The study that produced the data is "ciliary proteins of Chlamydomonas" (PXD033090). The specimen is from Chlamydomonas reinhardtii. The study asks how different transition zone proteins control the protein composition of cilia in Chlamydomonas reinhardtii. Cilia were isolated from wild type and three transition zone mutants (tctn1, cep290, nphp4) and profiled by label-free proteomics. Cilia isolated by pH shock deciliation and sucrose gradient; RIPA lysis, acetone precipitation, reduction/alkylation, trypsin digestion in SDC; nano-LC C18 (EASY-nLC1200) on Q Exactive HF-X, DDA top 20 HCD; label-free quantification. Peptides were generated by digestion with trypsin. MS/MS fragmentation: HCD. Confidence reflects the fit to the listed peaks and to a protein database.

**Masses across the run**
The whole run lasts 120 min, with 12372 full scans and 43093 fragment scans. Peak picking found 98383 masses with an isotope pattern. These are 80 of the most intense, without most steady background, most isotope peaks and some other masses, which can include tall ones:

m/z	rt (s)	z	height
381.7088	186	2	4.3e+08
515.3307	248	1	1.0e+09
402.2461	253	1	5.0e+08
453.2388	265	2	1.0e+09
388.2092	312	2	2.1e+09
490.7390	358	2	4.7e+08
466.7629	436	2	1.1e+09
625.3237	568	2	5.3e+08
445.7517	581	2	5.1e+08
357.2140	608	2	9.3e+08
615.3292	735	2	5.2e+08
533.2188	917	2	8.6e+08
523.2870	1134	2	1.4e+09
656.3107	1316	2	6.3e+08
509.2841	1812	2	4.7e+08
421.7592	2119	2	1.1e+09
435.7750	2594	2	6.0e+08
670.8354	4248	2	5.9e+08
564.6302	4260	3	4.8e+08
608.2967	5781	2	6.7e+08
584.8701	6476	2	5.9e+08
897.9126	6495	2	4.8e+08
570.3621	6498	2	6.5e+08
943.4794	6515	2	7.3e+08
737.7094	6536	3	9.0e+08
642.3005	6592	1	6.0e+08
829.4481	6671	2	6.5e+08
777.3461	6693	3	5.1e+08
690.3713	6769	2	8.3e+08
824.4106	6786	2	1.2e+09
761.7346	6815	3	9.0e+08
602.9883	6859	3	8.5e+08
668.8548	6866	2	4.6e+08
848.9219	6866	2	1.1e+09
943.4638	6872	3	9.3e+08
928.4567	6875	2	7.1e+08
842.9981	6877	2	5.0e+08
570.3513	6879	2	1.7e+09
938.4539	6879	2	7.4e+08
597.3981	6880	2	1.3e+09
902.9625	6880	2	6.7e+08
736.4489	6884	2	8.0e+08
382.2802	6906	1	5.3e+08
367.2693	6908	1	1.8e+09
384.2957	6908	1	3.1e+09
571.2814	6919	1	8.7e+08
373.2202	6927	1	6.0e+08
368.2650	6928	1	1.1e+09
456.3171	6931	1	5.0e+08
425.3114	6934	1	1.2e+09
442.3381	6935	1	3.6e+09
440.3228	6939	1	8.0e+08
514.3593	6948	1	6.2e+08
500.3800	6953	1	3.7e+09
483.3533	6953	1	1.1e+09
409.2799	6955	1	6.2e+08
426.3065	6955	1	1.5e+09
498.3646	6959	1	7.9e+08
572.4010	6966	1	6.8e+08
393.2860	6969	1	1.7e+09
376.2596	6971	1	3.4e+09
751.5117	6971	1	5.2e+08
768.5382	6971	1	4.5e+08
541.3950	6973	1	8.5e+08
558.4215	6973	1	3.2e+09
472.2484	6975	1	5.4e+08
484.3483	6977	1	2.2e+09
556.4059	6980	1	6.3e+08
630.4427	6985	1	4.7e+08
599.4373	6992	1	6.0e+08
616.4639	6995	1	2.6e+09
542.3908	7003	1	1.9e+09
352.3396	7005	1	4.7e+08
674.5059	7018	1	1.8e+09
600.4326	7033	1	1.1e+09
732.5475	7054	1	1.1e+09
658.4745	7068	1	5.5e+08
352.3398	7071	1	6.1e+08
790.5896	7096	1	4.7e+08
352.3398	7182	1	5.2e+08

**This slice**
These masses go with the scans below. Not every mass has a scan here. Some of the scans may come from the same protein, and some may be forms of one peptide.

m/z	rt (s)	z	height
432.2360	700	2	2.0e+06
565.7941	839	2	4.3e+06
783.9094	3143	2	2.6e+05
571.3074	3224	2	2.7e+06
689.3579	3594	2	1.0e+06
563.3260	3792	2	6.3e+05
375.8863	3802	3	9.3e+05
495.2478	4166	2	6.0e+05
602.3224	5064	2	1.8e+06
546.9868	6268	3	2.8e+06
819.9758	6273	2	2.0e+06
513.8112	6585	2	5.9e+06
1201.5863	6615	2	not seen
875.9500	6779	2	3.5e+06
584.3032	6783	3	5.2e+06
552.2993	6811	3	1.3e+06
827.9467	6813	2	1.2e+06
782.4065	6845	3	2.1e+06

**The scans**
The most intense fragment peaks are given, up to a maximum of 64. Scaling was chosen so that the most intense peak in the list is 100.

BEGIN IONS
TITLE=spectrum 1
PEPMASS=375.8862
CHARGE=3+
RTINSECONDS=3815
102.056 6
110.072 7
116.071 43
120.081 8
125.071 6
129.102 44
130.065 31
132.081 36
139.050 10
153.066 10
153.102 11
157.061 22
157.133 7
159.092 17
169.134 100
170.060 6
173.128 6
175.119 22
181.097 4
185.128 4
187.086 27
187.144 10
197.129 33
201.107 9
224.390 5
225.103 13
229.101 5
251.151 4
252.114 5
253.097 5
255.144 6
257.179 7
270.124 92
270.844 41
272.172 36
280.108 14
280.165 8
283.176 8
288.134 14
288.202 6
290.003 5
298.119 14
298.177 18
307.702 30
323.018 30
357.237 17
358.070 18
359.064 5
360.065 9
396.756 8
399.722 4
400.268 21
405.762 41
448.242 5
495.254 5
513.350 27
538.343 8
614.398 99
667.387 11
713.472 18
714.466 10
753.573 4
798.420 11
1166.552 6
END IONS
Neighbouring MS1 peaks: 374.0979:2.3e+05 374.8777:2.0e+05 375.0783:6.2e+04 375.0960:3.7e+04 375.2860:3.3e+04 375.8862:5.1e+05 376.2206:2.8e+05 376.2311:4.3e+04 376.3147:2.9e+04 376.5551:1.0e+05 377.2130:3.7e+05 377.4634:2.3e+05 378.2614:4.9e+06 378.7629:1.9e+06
Match: EWPVTLKPR
Confidence: secure, 99%
Source protein: Argonaute-like protein (CHLRE_16g689647v5, A0A2K3CW87)
Fragment matches:
ion	m/z
y5	614.40
y7 3+	270.84
y7 2+	405.76
y2	272.17
y5 2+	307.70
y4	513.35
y1	175.12
y3	400.27
y6	713.47
int. PVT	298.18
immonium W	159.09
y6 2+	357.24
b2-H2O	298.12
a2	288.13
int. PVT-H2O	280.17
y7-H2O 2+	396.76
y4 2+	257.18
y2-NH3	255.14
a1	102.06

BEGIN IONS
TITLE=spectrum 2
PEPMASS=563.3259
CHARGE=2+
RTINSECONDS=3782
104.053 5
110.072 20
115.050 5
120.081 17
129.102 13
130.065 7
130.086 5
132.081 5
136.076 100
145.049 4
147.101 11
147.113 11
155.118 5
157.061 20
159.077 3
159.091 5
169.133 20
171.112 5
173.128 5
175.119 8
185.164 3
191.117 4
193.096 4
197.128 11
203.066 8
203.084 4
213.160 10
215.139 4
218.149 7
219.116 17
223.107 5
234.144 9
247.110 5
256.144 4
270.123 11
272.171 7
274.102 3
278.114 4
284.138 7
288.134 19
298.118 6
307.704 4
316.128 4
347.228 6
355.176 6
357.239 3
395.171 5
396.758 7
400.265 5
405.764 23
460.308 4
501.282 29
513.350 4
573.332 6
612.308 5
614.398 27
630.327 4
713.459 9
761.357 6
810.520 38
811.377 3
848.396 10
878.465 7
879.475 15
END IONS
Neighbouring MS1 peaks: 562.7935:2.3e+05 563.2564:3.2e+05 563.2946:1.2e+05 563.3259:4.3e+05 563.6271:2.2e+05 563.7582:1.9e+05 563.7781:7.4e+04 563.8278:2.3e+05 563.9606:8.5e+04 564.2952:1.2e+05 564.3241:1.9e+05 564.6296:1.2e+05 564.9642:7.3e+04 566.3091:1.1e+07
The same neutral mass as scan 1, in a different charge state. Shared peaks include scan 1's y2, y3, y4, y5, y5 2+, y6, y6 2+ and y7 2+.
Match: EWPVTLKPR
Confidence: secure, 99%
Source protein: Argonaute-like protein (CHLRE_16g689647v5, A0A2K3CW87)
Fragment matches:
ion	m/z
y7	810.52
y5	614.40
y7 2+	405.76
a2	288.13
y6	713.46
y1	175.12
y7-H2O 2+	396.76
y2	272.17
b2-H2O	298.12
y3	400.27
b3-H2O	395.17
immonium W	159.09
b2	316.13
y4	513.35
y5 2+	307.70
y6 2+	357.24
Probable co-eluting peptide: GGYSMEPWAK, 2+, precursor 563.26. Ions: b2 115.05, y1 147.11, y2 218.15, b3 278.11, y4 501.28, y5 630.33, y7 848.40

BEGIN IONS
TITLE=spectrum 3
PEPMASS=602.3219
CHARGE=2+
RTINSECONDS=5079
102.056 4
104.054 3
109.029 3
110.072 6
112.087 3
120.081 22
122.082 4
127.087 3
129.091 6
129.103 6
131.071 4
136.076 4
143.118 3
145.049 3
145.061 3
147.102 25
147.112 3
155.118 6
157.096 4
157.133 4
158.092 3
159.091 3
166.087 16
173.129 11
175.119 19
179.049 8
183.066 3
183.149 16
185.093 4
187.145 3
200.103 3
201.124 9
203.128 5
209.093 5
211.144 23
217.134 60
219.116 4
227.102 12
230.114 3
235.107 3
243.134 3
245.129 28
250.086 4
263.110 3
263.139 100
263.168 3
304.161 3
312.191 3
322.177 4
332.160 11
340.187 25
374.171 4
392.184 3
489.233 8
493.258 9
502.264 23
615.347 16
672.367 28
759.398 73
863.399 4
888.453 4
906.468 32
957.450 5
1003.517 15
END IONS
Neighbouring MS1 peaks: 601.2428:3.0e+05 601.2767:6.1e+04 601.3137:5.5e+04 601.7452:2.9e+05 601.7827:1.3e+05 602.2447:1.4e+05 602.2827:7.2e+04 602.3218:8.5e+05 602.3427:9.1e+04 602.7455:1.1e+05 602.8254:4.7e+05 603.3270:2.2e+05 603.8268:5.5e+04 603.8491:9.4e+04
Match: LSPFSGPTLER
Confidence: secure, 99%
Source protein: Flagellar associated protein (CHLRE_09g397993v5, A0A2K3DES5)
Fragment matches:
ion	m/z
y7	759.40
y8	906.47
y6	672.37
y9 2+	502.26
immonium F	120.08
y1	175.12
y5	615.35
y9	1003.52
int. SPF	332.16
a2	173.13
b2	201.12
y9-H2O 2+	493.26
immonium E	102.06
y8-H2O	888.45
int. PTL	312.19
y1-NH3	158.09
y2	304.16
immonium R-NH3	112.09

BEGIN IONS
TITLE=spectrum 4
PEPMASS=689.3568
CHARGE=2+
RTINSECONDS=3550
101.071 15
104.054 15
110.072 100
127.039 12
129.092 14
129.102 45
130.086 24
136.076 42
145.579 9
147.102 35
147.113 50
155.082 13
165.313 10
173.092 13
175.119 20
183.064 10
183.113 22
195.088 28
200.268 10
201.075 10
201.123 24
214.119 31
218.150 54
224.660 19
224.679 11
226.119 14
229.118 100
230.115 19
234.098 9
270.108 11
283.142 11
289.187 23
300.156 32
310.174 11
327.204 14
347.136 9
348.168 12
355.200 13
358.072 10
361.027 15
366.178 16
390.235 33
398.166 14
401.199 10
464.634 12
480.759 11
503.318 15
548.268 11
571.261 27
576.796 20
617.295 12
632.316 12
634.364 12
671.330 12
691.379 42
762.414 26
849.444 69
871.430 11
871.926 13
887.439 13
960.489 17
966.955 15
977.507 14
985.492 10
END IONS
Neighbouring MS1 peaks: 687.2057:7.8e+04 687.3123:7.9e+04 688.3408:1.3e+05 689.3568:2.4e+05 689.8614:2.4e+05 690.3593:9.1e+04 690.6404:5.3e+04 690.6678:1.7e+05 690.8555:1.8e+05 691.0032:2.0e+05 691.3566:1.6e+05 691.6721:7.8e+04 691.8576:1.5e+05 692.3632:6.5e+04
Match: LDATQSAGMITAAK
Confidence: secure, 99%
Source protein: Argonaute-like protein (CHLRE_16g689647v5, A0A2K3CW87)
Fragment matches:
ion	m/z
b2	229.12
y9	849.44
y2	218.15
y1	147.11
y1-H2O	129.10
y7	691.38
y4	390.24
b3	300.16
y8	762.41
a2	201.12
y1-NH3	130.09
y3	289.19
int. TQ	230.12
y10-NH3	960.49
y5	503.32
immonium Q	101.07
immonium M	104.05
y10	977.51
int. AT-H2O	155.08
int. AT	173.09
y6	634.36
b4	401.20
int. SAGM	347.14

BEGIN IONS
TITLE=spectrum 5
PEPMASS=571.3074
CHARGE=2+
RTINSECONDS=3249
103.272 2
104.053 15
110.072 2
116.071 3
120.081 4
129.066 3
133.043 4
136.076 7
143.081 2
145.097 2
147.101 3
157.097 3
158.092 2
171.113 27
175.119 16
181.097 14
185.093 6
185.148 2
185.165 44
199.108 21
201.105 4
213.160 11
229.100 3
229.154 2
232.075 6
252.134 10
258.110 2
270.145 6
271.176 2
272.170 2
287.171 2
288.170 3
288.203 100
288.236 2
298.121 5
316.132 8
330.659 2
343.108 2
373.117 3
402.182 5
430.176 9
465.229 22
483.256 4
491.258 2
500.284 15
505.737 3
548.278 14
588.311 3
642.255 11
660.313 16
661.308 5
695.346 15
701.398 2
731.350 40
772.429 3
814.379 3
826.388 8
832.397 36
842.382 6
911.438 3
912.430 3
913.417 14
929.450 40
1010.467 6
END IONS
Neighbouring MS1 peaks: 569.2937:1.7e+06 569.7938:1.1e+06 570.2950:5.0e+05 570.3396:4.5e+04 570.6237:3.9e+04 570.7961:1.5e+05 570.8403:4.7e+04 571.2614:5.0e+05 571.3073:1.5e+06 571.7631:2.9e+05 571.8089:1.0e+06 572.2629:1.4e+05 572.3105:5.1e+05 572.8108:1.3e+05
Match: VLPTAC[+57.0215]PDIR
Confidence: secure, 99%
Source protein: Flagellar associated protein (CHLRE_09g397993v5, A0A2K3DES5)
Fragment matches:
ion	m/z
y2	288.20
a2	185.17
y6	731.35
y8	929.45
y7	832.40
int. PT-CO	171.11
y8 2+	465.23
int. PT	199.11
y1	175.12
y5	660.31
y4	500.28
int. PT-H2O	181.10
b2	213.16
int. PTAC[+57.0215]PD	642.26
int. PTA-H2O	252.13
int. PTAC[+57.0215]	430.18
int. AC[+57.0215]	232.08
int. PTA	270.15
immonium C(cam)	133.04
y4-NH3	483.26
int. C[+57.0215]PD	373.12
y7-H2O	814.38
y8-NH3	912.43
y8-H2O	911.44
y1-NH3	158.09
y2-NH3	271.18
y5 2+	330.66
Probable co-eluting peptide: MPSMFGGTGTR, 2+, precursor 571.26. Ions: b2 229.10, b3 316.13, y5 491.26, y6 548.28, y7 695.35, y8 826.39, y9 913.42, y10 1010.47

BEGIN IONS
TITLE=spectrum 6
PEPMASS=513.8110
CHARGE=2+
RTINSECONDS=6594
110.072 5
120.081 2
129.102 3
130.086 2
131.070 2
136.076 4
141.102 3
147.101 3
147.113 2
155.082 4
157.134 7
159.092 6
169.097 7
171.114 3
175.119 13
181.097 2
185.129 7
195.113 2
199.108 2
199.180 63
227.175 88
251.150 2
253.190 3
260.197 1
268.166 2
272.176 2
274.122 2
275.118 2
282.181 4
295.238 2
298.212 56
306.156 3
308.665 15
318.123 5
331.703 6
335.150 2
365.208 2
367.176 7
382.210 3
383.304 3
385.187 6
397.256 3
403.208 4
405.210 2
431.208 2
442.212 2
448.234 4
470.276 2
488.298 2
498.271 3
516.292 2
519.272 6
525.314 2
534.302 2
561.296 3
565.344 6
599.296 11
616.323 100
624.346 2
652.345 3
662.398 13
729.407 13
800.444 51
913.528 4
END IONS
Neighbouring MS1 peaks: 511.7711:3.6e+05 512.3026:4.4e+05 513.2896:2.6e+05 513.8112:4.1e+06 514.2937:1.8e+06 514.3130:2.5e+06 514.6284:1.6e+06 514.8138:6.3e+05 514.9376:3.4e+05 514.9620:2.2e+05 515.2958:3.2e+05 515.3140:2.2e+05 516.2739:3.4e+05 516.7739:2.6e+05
Match: LLALPALC[+57.0215]R
Confidence: secure, 99%
Source protein: Flagellar associated protein (CHLRE_09g397993v5, A0A2K3DES5)
Fragment matches:
ion	m/z
y5	616.32
b2	227.18
a2	199.18
b3	298.21
y7	800.44
y5 2+	308.67
y1	175.12
y6	729.41
y5-NH3	599.30
int. PA	169.10
int. LA-CO	157.13
int. LA	185.13
y4	519.27
y2-NH3	318.12
y8	913.53
int. ALP	282.18
y3	448.23
int. PA-CO	141.10
y3-NH3	431.21
int. PALC[+57.0215]	442.21
int. LC[+57.0215]	274.12
y2	335.15
y6 2+	365.21

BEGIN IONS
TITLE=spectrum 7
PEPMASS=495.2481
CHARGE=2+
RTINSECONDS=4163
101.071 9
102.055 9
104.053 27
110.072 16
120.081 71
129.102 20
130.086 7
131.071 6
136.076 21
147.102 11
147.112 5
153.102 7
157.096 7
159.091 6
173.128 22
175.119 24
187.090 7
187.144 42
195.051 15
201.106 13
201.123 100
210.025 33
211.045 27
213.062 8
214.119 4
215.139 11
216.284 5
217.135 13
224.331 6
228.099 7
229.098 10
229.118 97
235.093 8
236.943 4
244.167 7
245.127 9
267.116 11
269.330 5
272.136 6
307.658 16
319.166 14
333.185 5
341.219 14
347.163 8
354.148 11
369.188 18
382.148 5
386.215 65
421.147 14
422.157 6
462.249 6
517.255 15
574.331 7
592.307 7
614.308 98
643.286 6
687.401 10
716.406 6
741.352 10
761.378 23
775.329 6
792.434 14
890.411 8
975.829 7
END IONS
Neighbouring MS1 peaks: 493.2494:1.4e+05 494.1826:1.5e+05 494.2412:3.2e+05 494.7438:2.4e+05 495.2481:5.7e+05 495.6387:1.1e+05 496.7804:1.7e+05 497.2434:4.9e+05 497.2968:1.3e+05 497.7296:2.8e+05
Match: VEFPMPGGR
Confidence: secure, 99%
Source protein: Argonaute-like protein (CHLRE_16g689647v5, A0A2K3CW87)
Fragment matches:
ion	m/z
a2	201.12
y6	614.31
b2	229.12
immonium F	120.08
y4	386.22
immonium M	104.05
y1	175.12
y7	761.38
y4-NH3	369.19
y6 2+	307.66
y5	517.26
int. FP-CO	217.14
int. FP	245.13
immonium E	102.06
y3-NH3	272.14

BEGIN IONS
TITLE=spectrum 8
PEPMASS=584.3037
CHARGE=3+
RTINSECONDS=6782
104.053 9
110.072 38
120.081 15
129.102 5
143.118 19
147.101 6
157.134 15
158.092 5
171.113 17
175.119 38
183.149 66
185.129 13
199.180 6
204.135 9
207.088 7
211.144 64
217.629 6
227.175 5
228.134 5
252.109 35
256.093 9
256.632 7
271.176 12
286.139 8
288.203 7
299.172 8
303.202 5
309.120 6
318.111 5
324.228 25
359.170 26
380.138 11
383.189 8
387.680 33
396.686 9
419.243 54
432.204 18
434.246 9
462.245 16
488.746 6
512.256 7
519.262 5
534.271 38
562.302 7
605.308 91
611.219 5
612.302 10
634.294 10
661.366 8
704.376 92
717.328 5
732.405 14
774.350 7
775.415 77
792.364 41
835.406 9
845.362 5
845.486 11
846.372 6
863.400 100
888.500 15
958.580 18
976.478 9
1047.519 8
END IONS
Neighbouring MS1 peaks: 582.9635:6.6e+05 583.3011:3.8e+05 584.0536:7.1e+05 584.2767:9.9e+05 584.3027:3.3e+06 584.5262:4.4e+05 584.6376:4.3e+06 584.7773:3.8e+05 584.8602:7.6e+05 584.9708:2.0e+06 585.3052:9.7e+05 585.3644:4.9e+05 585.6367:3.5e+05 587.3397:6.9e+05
Match: HNPIGDTGALAVADMLR
Confidence: secure, 99%
Source protein: Flagellar associated protein (CHLRE_09g397993v5, A0A2K3DES5)
Fragment matches:
ion	m/z
b9	863.40
y6	704.38
y5	605.31
y7	775.42
int. PI-CO	183.15
int. PI	211.14
y3	419.24
b8	792.36
y4	534.27
immonium H	110.07
y1	175.12
b2	252.11
b8-H2O 2+	387.68
b7-H2O 2+	359.17
int. IG-CO	143.12
b9 2+	432.20
int. IG	171.11
b4	462.25
y8	888.50
int. AL-CO	157.13
int. AL	185.13
y2-NH3	271.18
b6	634.29
a9	835.41
immonium M	104.05
b8 2+	396.69
b10	976.48
b11	1047.52
int. IGD	286.14
b8-H2O	774.35
y2	288.20
b9-NH3	846.37
b10 2+	488.75
b5	519.26
int. ADM	318.11
y1-NH3	158.09
b7-H2O	717.33

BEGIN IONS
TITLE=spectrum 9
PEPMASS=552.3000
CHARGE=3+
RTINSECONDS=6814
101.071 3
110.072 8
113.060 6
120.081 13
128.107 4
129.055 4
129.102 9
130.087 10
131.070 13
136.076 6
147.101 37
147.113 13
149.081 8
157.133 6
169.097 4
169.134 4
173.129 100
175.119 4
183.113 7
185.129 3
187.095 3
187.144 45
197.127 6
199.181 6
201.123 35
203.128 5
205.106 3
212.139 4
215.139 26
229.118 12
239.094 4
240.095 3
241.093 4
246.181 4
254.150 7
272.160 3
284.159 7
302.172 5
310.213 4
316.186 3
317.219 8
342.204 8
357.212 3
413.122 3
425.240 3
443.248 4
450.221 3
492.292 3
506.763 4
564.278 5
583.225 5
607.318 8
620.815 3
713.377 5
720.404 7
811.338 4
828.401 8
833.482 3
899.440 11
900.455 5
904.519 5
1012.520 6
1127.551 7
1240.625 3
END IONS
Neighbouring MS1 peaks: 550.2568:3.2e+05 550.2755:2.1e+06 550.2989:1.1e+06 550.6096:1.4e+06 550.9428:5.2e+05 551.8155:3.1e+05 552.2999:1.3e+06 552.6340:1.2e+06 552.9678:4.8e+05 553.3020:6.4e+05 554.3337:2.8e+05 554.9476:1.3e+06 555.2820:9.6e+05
Match: SLTLLDLADC[+57.0215]HVAVK
Confidence: secure, 99%
Source protein: Flagellar associated protein (CHLRE_09g397993v5, A0A2K3DES5)
Fragment matches:
ion	m/z
a2	173.13
int. LT-CO	187.14
b2	201.12
int. LT	215.14
y1	147.11
int. LD	229.12
y8	899.44
y1-NH3	130.09
y1-H2O	129.10
immonium H	110.07
y7	828.40
int. LLD	342.20
y3	317.22
b2-H2O	183.11
y10	1127.55
b3-H2O	284.16
int. LA-CO	157.13
int. LT-H2O	197.13
y9	1012.52
b3	302.17
y10 2+	564.28
y6	713.38
y2	246.18
y9 2+	506.76
int. TLLD	443.25
y11 2+	620.82
y8 2+	450.22
int. LA	185.13
int. DC[+57.0215]H	413.12
y11	1240.63

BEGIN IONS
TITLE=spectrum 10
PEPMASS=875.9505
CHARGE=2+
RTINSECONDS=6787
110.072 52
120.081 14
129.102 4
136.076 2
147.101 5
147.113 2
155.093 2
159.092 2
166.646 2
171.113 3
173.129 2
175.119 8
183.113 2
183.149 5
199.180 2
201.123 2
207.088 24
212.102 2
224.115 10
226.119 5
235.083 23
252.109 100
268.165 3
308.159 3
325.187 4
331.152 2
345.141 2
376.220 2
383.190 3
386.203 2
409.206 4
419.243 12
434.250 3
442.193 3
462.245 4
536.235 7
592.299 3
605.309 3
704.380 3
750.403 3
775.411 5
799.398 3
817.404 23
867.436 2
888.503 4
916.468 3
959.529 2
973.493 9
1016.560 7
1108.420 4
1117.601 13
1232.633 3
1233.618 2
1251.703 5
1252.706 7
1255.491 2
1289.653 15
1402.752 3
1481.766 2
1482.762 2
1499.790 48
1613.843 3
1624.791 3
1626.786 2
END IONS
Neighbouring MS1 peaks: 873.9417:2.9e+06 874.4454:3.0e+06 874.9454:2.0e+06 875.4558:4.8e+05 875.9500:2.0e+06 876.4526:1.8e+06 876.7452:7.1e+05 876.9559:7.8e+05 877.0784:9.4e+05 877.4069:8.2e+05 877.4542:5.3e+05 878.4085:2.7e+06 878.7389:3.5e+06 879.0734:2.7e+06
The same neutral mass as scan 8, in a different charge state and at about the same time. The peaks in common include scan 8's b2, b4, y1, y3, y5, y6, y7 and y8.
Match: HNPIGDTGALAVADMLR
Confidence: secure, 99%
Source protein: Flagellar associated protein (CHLRE_09g397993v5, A0A2K3DES5)
Fragment matches:
ion	m/z
b2	252.11
immonium H	110.07
y15	1499.79
b2-NH3	235.08
y13	1289.65
y11	1117.60
y3	419.24
a2	224.12
y1	175.12
y10	1016.56
y7	775.41
y8	888.50
int. NPI	325.19
b4	462.25
y15 2+	750.40
int. PIG	268.17
y12	1232.63
y5	605.31
int. PIGD	383.19
y6	704.38
y14	1402.75
int. IG	171.11
a4	434.25
y16	1613.84
y15-NH3	1482.76
int. NP	212.10
y9	959.53
prec-NH3 2+	867.44
y15-H2O	1481.77
b3-H2O	331.15
int. DTGA	345.14

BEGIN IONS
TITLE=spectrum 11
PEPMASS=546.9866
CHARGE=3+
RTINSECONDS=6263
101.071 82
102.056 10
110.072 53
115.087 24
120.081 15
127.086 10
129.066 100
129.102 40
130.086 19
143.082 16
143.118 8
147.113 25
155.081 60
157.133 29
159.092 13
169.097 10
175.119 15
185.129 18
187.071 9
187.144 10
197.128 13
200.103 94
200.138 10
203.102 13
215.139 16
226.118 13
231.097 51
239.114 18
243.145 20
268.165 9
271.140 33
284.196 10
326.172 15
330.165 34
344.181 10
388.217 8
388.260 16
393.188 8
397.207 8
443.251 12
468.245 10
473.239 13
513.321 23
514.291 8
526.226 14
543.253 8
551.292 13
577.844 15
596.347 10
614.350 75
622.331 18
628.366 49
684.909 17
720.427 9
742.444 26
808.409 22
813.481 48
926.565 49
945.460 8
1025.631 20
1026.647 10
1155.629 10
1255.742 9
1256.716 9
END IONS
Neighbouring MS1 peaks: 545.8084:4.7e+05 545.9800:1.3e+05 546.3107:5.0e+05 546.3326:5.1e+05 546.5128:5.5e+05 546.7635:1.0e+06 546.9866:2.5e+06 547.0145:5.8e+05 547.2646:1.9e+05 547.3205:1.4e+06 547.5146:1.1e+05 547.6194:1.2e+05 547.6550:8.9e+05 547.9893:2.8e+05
Match: GAAAITEVLAKPEAGLK
Confidence: secure, 99%
Source protein: Flagellar associated protein (CHLRE_09g397993v5, A0A2K3DES5)
Fragment matches:
ion	m/z
b2	129.07
b3	200.10
a2	101.07
y6	614.35
int. TE	231.10
y12 2+	628.37
y9	926.57
y8	813.48
y1-H2O	129.10
int. TEV	330.17
b4	271.14
int. AI-CO	157.13
y7	742.44
y1	147.11
int. AA-CO	115.09
y10 2+	513.32
y10	1025.63
a4	243.15
y1-NH3	130.09
int. AI	185.13
y13 2+	684.91
int. AA	143.08
int. IT	215.14
int. ITE-H2O	326.17
y11 2+	577.84
int. TE-CO	203.10
int. IT-H2O	197.13
int. ITEV	443.25
int. IT-CO	187.14
int. VLA	284.20
immonium E	102.06
int. AK	200.14
int. ITE	344.18
int. PEAGL	468.25
y14 2+	720.43
Probable co-eluting peptide: HTATDQSGETPLHWAATFGR, 4+, precursor 546.51. Ions: y1 175.12, b2 239.11, b5 526.23, y5 551.29, y6 622.33, y7 808.41

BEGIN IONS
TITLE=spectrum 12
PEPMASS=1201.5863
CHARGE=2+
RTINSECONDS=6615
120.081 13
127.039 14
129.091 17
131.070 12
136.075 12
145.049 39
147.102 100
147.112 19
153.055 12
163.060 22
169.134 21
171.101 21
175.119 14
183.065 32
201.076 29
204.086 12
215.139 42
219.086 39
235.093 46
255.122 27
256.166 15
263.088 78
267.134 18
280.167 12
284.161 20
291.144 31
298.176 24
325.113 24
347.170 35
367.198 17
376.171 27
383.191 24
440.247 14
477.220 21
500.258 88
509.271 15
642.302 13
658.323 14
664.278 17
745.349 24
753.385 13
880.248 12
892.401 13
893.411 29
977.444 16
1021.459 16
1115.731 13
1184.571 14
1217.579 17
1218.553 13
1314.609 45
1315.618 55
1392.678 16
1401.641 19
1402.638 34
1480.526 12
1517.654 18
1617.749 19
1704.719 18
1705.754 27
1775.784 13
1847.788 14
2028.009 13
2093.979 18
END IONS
Match: VASPVTAASTDSPPVEFGGMPGGGGR selected as M+1
Confidence: probable, 90%
Source protein: Argonaute-like protein (CHLRE_16g689647v5, A0A2K3CW87)
Fragment matches:
ion	m/z
y6	500.26
y14 isotope	1315.62
y14	1314.61
y15 isotope	1402.64
y10 isotope	893.41
y9	745.35
y17	1617.75
y15	1401.64
y13	1217.58
y11	1021.46
y1	175.12
b13	1184.57
immonium F	120.08
y19	1775.78
y10	892.40

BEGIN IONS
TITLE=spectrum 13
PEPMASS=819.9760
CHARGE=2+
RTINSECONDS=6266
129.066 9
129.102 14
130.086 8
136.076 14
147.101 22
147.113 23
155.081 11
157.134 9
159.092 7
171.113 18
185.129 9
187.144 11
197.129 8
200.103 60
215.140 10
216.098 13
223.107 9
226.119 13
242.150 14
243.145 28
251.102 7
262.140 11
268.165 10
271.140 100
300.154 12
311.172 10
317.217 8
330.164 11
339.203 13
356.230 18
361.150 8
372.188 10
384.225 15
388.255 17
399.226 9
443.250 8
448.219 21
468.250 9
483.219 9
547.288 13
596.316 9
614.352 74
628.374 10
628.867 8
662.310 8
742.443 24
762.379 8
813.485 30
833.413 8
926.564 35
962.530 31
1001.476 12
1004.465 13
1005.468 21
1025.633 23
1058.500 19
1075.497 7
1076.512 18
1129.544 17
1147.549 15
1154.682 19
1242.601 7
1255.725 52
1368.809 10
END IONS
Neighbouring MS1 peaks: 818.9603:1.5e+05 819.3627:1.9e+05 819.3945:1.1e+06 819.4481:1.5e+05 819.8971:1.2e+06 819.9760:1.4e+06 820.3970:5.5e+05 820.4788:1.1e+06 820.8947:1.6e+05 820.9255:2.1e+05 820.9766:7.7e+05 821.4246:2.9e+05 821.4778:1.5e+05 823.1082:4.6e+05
The same neutral mass as scan 11, at another charge and at about the same time. Recurring here: that scan's b4, y1, y6, y7, y8, y9, y10 and y12 2+.
Match: GAAAITEVLAKPEAGLK
Confidence: secure, 99%
Source protein: Flagellar associated protein (CHLRE_09g397993v5, A0A2K3DES5)
Fragment matches:
ion	m/z
b4	271.14
y6	614.35
b3	200.10
y12	1255.73
y9	926.56
y8	813.49
a4	243.15
y7	742.44
y10	1025.63
y1	147.11
y11	1154.68
a5	356.23
y4	388.26
b5	384.23
y1-H2O	129.10
int. IT-CO	187.14
int. TEV	330.16
y13	1368.81
int. IT	215.14
y12 2+	628.37
int. AI-CO	157.13
b2	129.07
int. AI	185.13
y1-NH3	130.09
int. ITEV	443.25
int. IT-H2O	197.13
y3	317.22
Probable co-eluting peptide: LGASYAAGDAVDVWDK, 2+, precursor 819.40. Ions: b2 171.11, b3 242.15, y2 262.14, y3 448.22, y4 547.29, y5 662.31, y9 1004.47

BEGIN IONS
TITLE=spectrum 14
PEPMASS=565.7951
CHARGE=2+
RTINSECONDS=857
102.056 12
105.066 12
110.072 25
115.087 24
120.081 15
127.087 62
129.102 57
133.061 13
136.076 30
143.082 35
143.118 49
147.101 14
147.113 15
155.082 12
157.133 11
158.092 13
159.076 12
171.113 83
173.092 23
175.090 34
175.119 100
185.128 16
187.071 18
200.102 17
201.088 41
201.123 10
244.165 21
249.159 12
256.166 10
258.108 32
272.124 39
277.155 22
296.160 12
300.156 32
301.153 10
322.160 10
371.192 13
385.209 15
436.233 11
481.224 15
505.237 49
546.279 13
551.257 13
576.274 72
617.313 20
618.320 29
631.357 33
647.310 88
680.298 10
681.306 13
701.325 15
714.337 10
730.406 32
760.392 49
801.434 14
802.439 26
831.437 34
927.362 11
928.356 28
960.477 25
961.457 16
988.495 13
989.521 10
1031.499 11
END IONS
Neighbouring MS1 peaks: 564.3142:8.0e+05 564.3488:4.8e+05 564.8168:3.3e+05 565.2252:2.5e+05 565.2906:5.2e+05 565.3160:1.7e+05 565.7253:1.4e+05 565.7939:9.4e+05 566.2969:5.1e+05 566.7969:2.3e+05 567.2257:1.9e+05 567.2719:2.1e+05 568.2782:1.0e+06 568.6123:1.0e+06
Match: VAEALAAGGTDR
Confidence: secure, 99%
Source protein: Argonaute-like protein (CHLRE_16g689647v5, A0A2K3CW87)
Fragment matches:
ion	m/z
y1	175.12
y7	647.31
b2	171.11
y6	576.27
y5	505.24
a2	143.12
y8	760.39
int. AEA	272.12
y9	831.44
b3	300.16
y10	960.48
int. AAG	200.10
int. AEAL	385.21
y1-NH3	158.09
b4	371.19
immonium E	102.06
int. ALA	256.17

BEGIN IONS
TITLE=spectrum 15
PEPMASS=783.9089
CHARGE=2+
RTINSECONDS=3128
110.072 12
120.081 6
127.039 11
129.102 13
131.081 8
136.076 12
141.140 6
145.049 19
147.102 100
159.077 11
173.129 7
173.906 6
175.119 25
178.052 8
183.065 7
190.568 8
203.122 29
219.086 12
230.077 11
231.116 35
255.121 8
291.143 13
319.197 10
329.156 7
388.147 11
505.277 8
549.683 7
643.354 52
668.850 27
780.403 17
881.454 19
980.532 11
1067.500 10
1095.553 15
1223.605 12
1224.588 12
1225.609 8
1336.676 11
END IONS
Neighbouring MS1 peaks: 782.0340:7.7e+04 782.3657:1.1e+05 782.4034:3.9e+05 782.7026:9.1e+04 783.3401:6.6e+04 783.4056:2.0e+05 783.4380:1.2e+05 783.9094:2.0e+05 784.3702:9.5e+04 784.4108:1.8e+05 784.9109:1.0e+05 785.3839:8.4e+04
Match: MVLGADVTHPTGAAAR
Confidence: secure, 99%
Source protein: Argonaute-like protein (CHLRE_16g689647v5, A0A2K3CW87)
Fragment matches:
ion	m/z
y7	643.35
b2	231.12
a2	203.12
y14 2+	668.85
y1	175.12
y9	881.45
y8	780.40
y11	1095.55
immonium H	110.07
y13	1223.61
int. TG	159.08
y10	980.53
y14	1336.68
int. TG-CO	131.08

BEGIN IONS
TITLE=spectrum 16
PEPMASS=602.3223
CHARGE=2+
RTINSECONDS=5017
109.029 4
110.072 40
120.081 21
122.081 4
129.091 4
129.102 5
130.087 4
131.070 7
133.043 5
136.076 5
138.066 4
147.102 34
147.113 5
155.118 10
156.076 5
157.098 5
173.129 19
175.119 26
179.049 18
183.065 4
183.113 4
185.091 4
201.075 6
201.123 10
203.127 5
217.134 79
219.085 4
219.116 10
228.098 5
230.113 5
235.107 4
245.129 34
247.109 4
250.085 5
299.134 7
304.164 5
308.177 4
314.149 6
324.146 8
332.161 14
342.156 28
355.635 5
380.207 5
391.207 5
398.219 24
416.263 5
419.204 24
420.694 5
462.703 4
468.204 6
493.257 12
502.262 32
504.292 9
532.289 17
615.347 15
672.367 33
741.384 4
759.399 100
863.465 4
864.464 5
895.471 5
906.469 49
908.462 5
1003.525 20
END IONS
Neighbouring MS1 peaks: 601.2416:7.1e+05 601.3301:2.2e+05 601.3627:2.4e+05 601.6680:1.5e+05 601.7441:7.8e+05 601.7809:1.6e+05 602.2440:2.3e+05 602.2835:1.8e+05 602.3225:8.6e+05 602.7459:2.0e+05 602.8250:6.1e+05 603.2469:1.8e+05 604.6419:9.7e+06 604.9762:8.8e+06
The same precursor as scan 3. The peaks in common include that scan's y1, y2, y5, y6, y7, y8, y9 and y9 2+.
Match: LSPFSGPTLER
Confidence: secure, 99%
Source protein: Flagellar associated protein (CHLRE_09g397993v5, A0A2K3DES5)
Fragment matches:
ion	m/z
y7	759.40
int. PF-CO	217.13
y8	906.47
int. PF	245.13
y6	672.37
y9 2+	502.26
y1	175.12
immonium F	120.08
y9	1003.53
a2	173.13
y5	615.35
int. SPF	332.16
y9-H2O 2+	493.26
b2	201.12
int. SPF-H2O	314.15
int. SP-CO	157.10
y7 2+	380.21
y2	304.16
int. SP	185.09
y7-H2O	741.38
y5 2+	308.18
int. FS	235.11
b2-H2O	183.11

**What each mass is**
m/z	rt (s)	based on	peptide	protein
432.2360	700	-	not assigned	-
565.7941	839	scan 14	VAEALAAGGTDR	Argonaute-like protein (A0A2K3CW87)
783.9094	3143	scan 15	MVLGADVTHPTGAAAR	Argonaute-like protein (A0A2K3CW87)
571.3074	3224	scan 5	VLPTAC[+57.0215]PDIR	Flagellar associated protein (A0A2K3DES5)
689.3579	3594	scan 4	LDATQSAGMITAAK	Argonaute-like protein (A0A2K3CW87)
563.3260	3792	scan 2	EWPVTLKPR	Argonaute-like protein (A0A2K3CW87)
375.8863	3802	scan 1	EWPVTLKPR	Argonaute-like protein (A0A2K3CW87)
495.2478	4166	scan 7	VEFPMPGGR	Argonaute-like protein (A0A2K3CW87)
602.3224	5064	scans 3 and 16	LSPFSGPTLER	Flagellar associated protein (A0A2K3DES5)
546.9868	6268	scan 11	GAAAITEVLAKPEAGLK	Flagellar associated protein (A0A2K3DES5)
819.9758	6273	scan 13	GAAAITEVLAKPEAGLK	Flagellar associated protein (A0A2K3DES5)
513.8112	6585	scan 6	LLALPALC[+57.0215]R	Flagellar associated protein (A0A2K3DES5)
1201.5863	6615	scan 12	VASPVTAASTDSPPVEFGGMPGGGGR selected as M+1	Argonaute-like protein (A0A2K3CW87)
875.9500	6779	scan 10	HNPIGDTGALAVADMLR	Flagellar associated protein (A0A2K3DES5)
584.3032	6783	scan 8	HNPIGDTGALAVADMLR	Flagellar associated protein (A0A2K3DES5)
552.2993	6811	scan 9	SLTLLDLADC[+57.0215]HVAVK	Flagellar associated protein (A0A2K3DES5)
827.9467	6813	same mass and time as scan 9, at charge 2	SLTLLDLADC[+57.0215]HVAVK	Flagellar associated protein (A0A2K3DES5)
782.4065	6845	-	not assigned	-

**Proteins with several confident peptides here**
- Scans 1, 2, 4, 7, 12, 14 and 15: 6 peptides of Argonaute-like protein (CHLRE_16g689647v5, A0A2K3CW87). These scans cover residues 260-268, 419-427, 503-516, 533-544, 636-661 and 776-791 of its 1053 residues.
- Scans 3, 5, 6, 8, 9, 10, 11, 13 and 16: 6 peptides of Flagellar associated protein (CHLRE_09g397993v5, A0A2K3DES5). These scans cover residues 58-74, 80-96, 100-114, 207-226 and 248-257 of its 335 residues.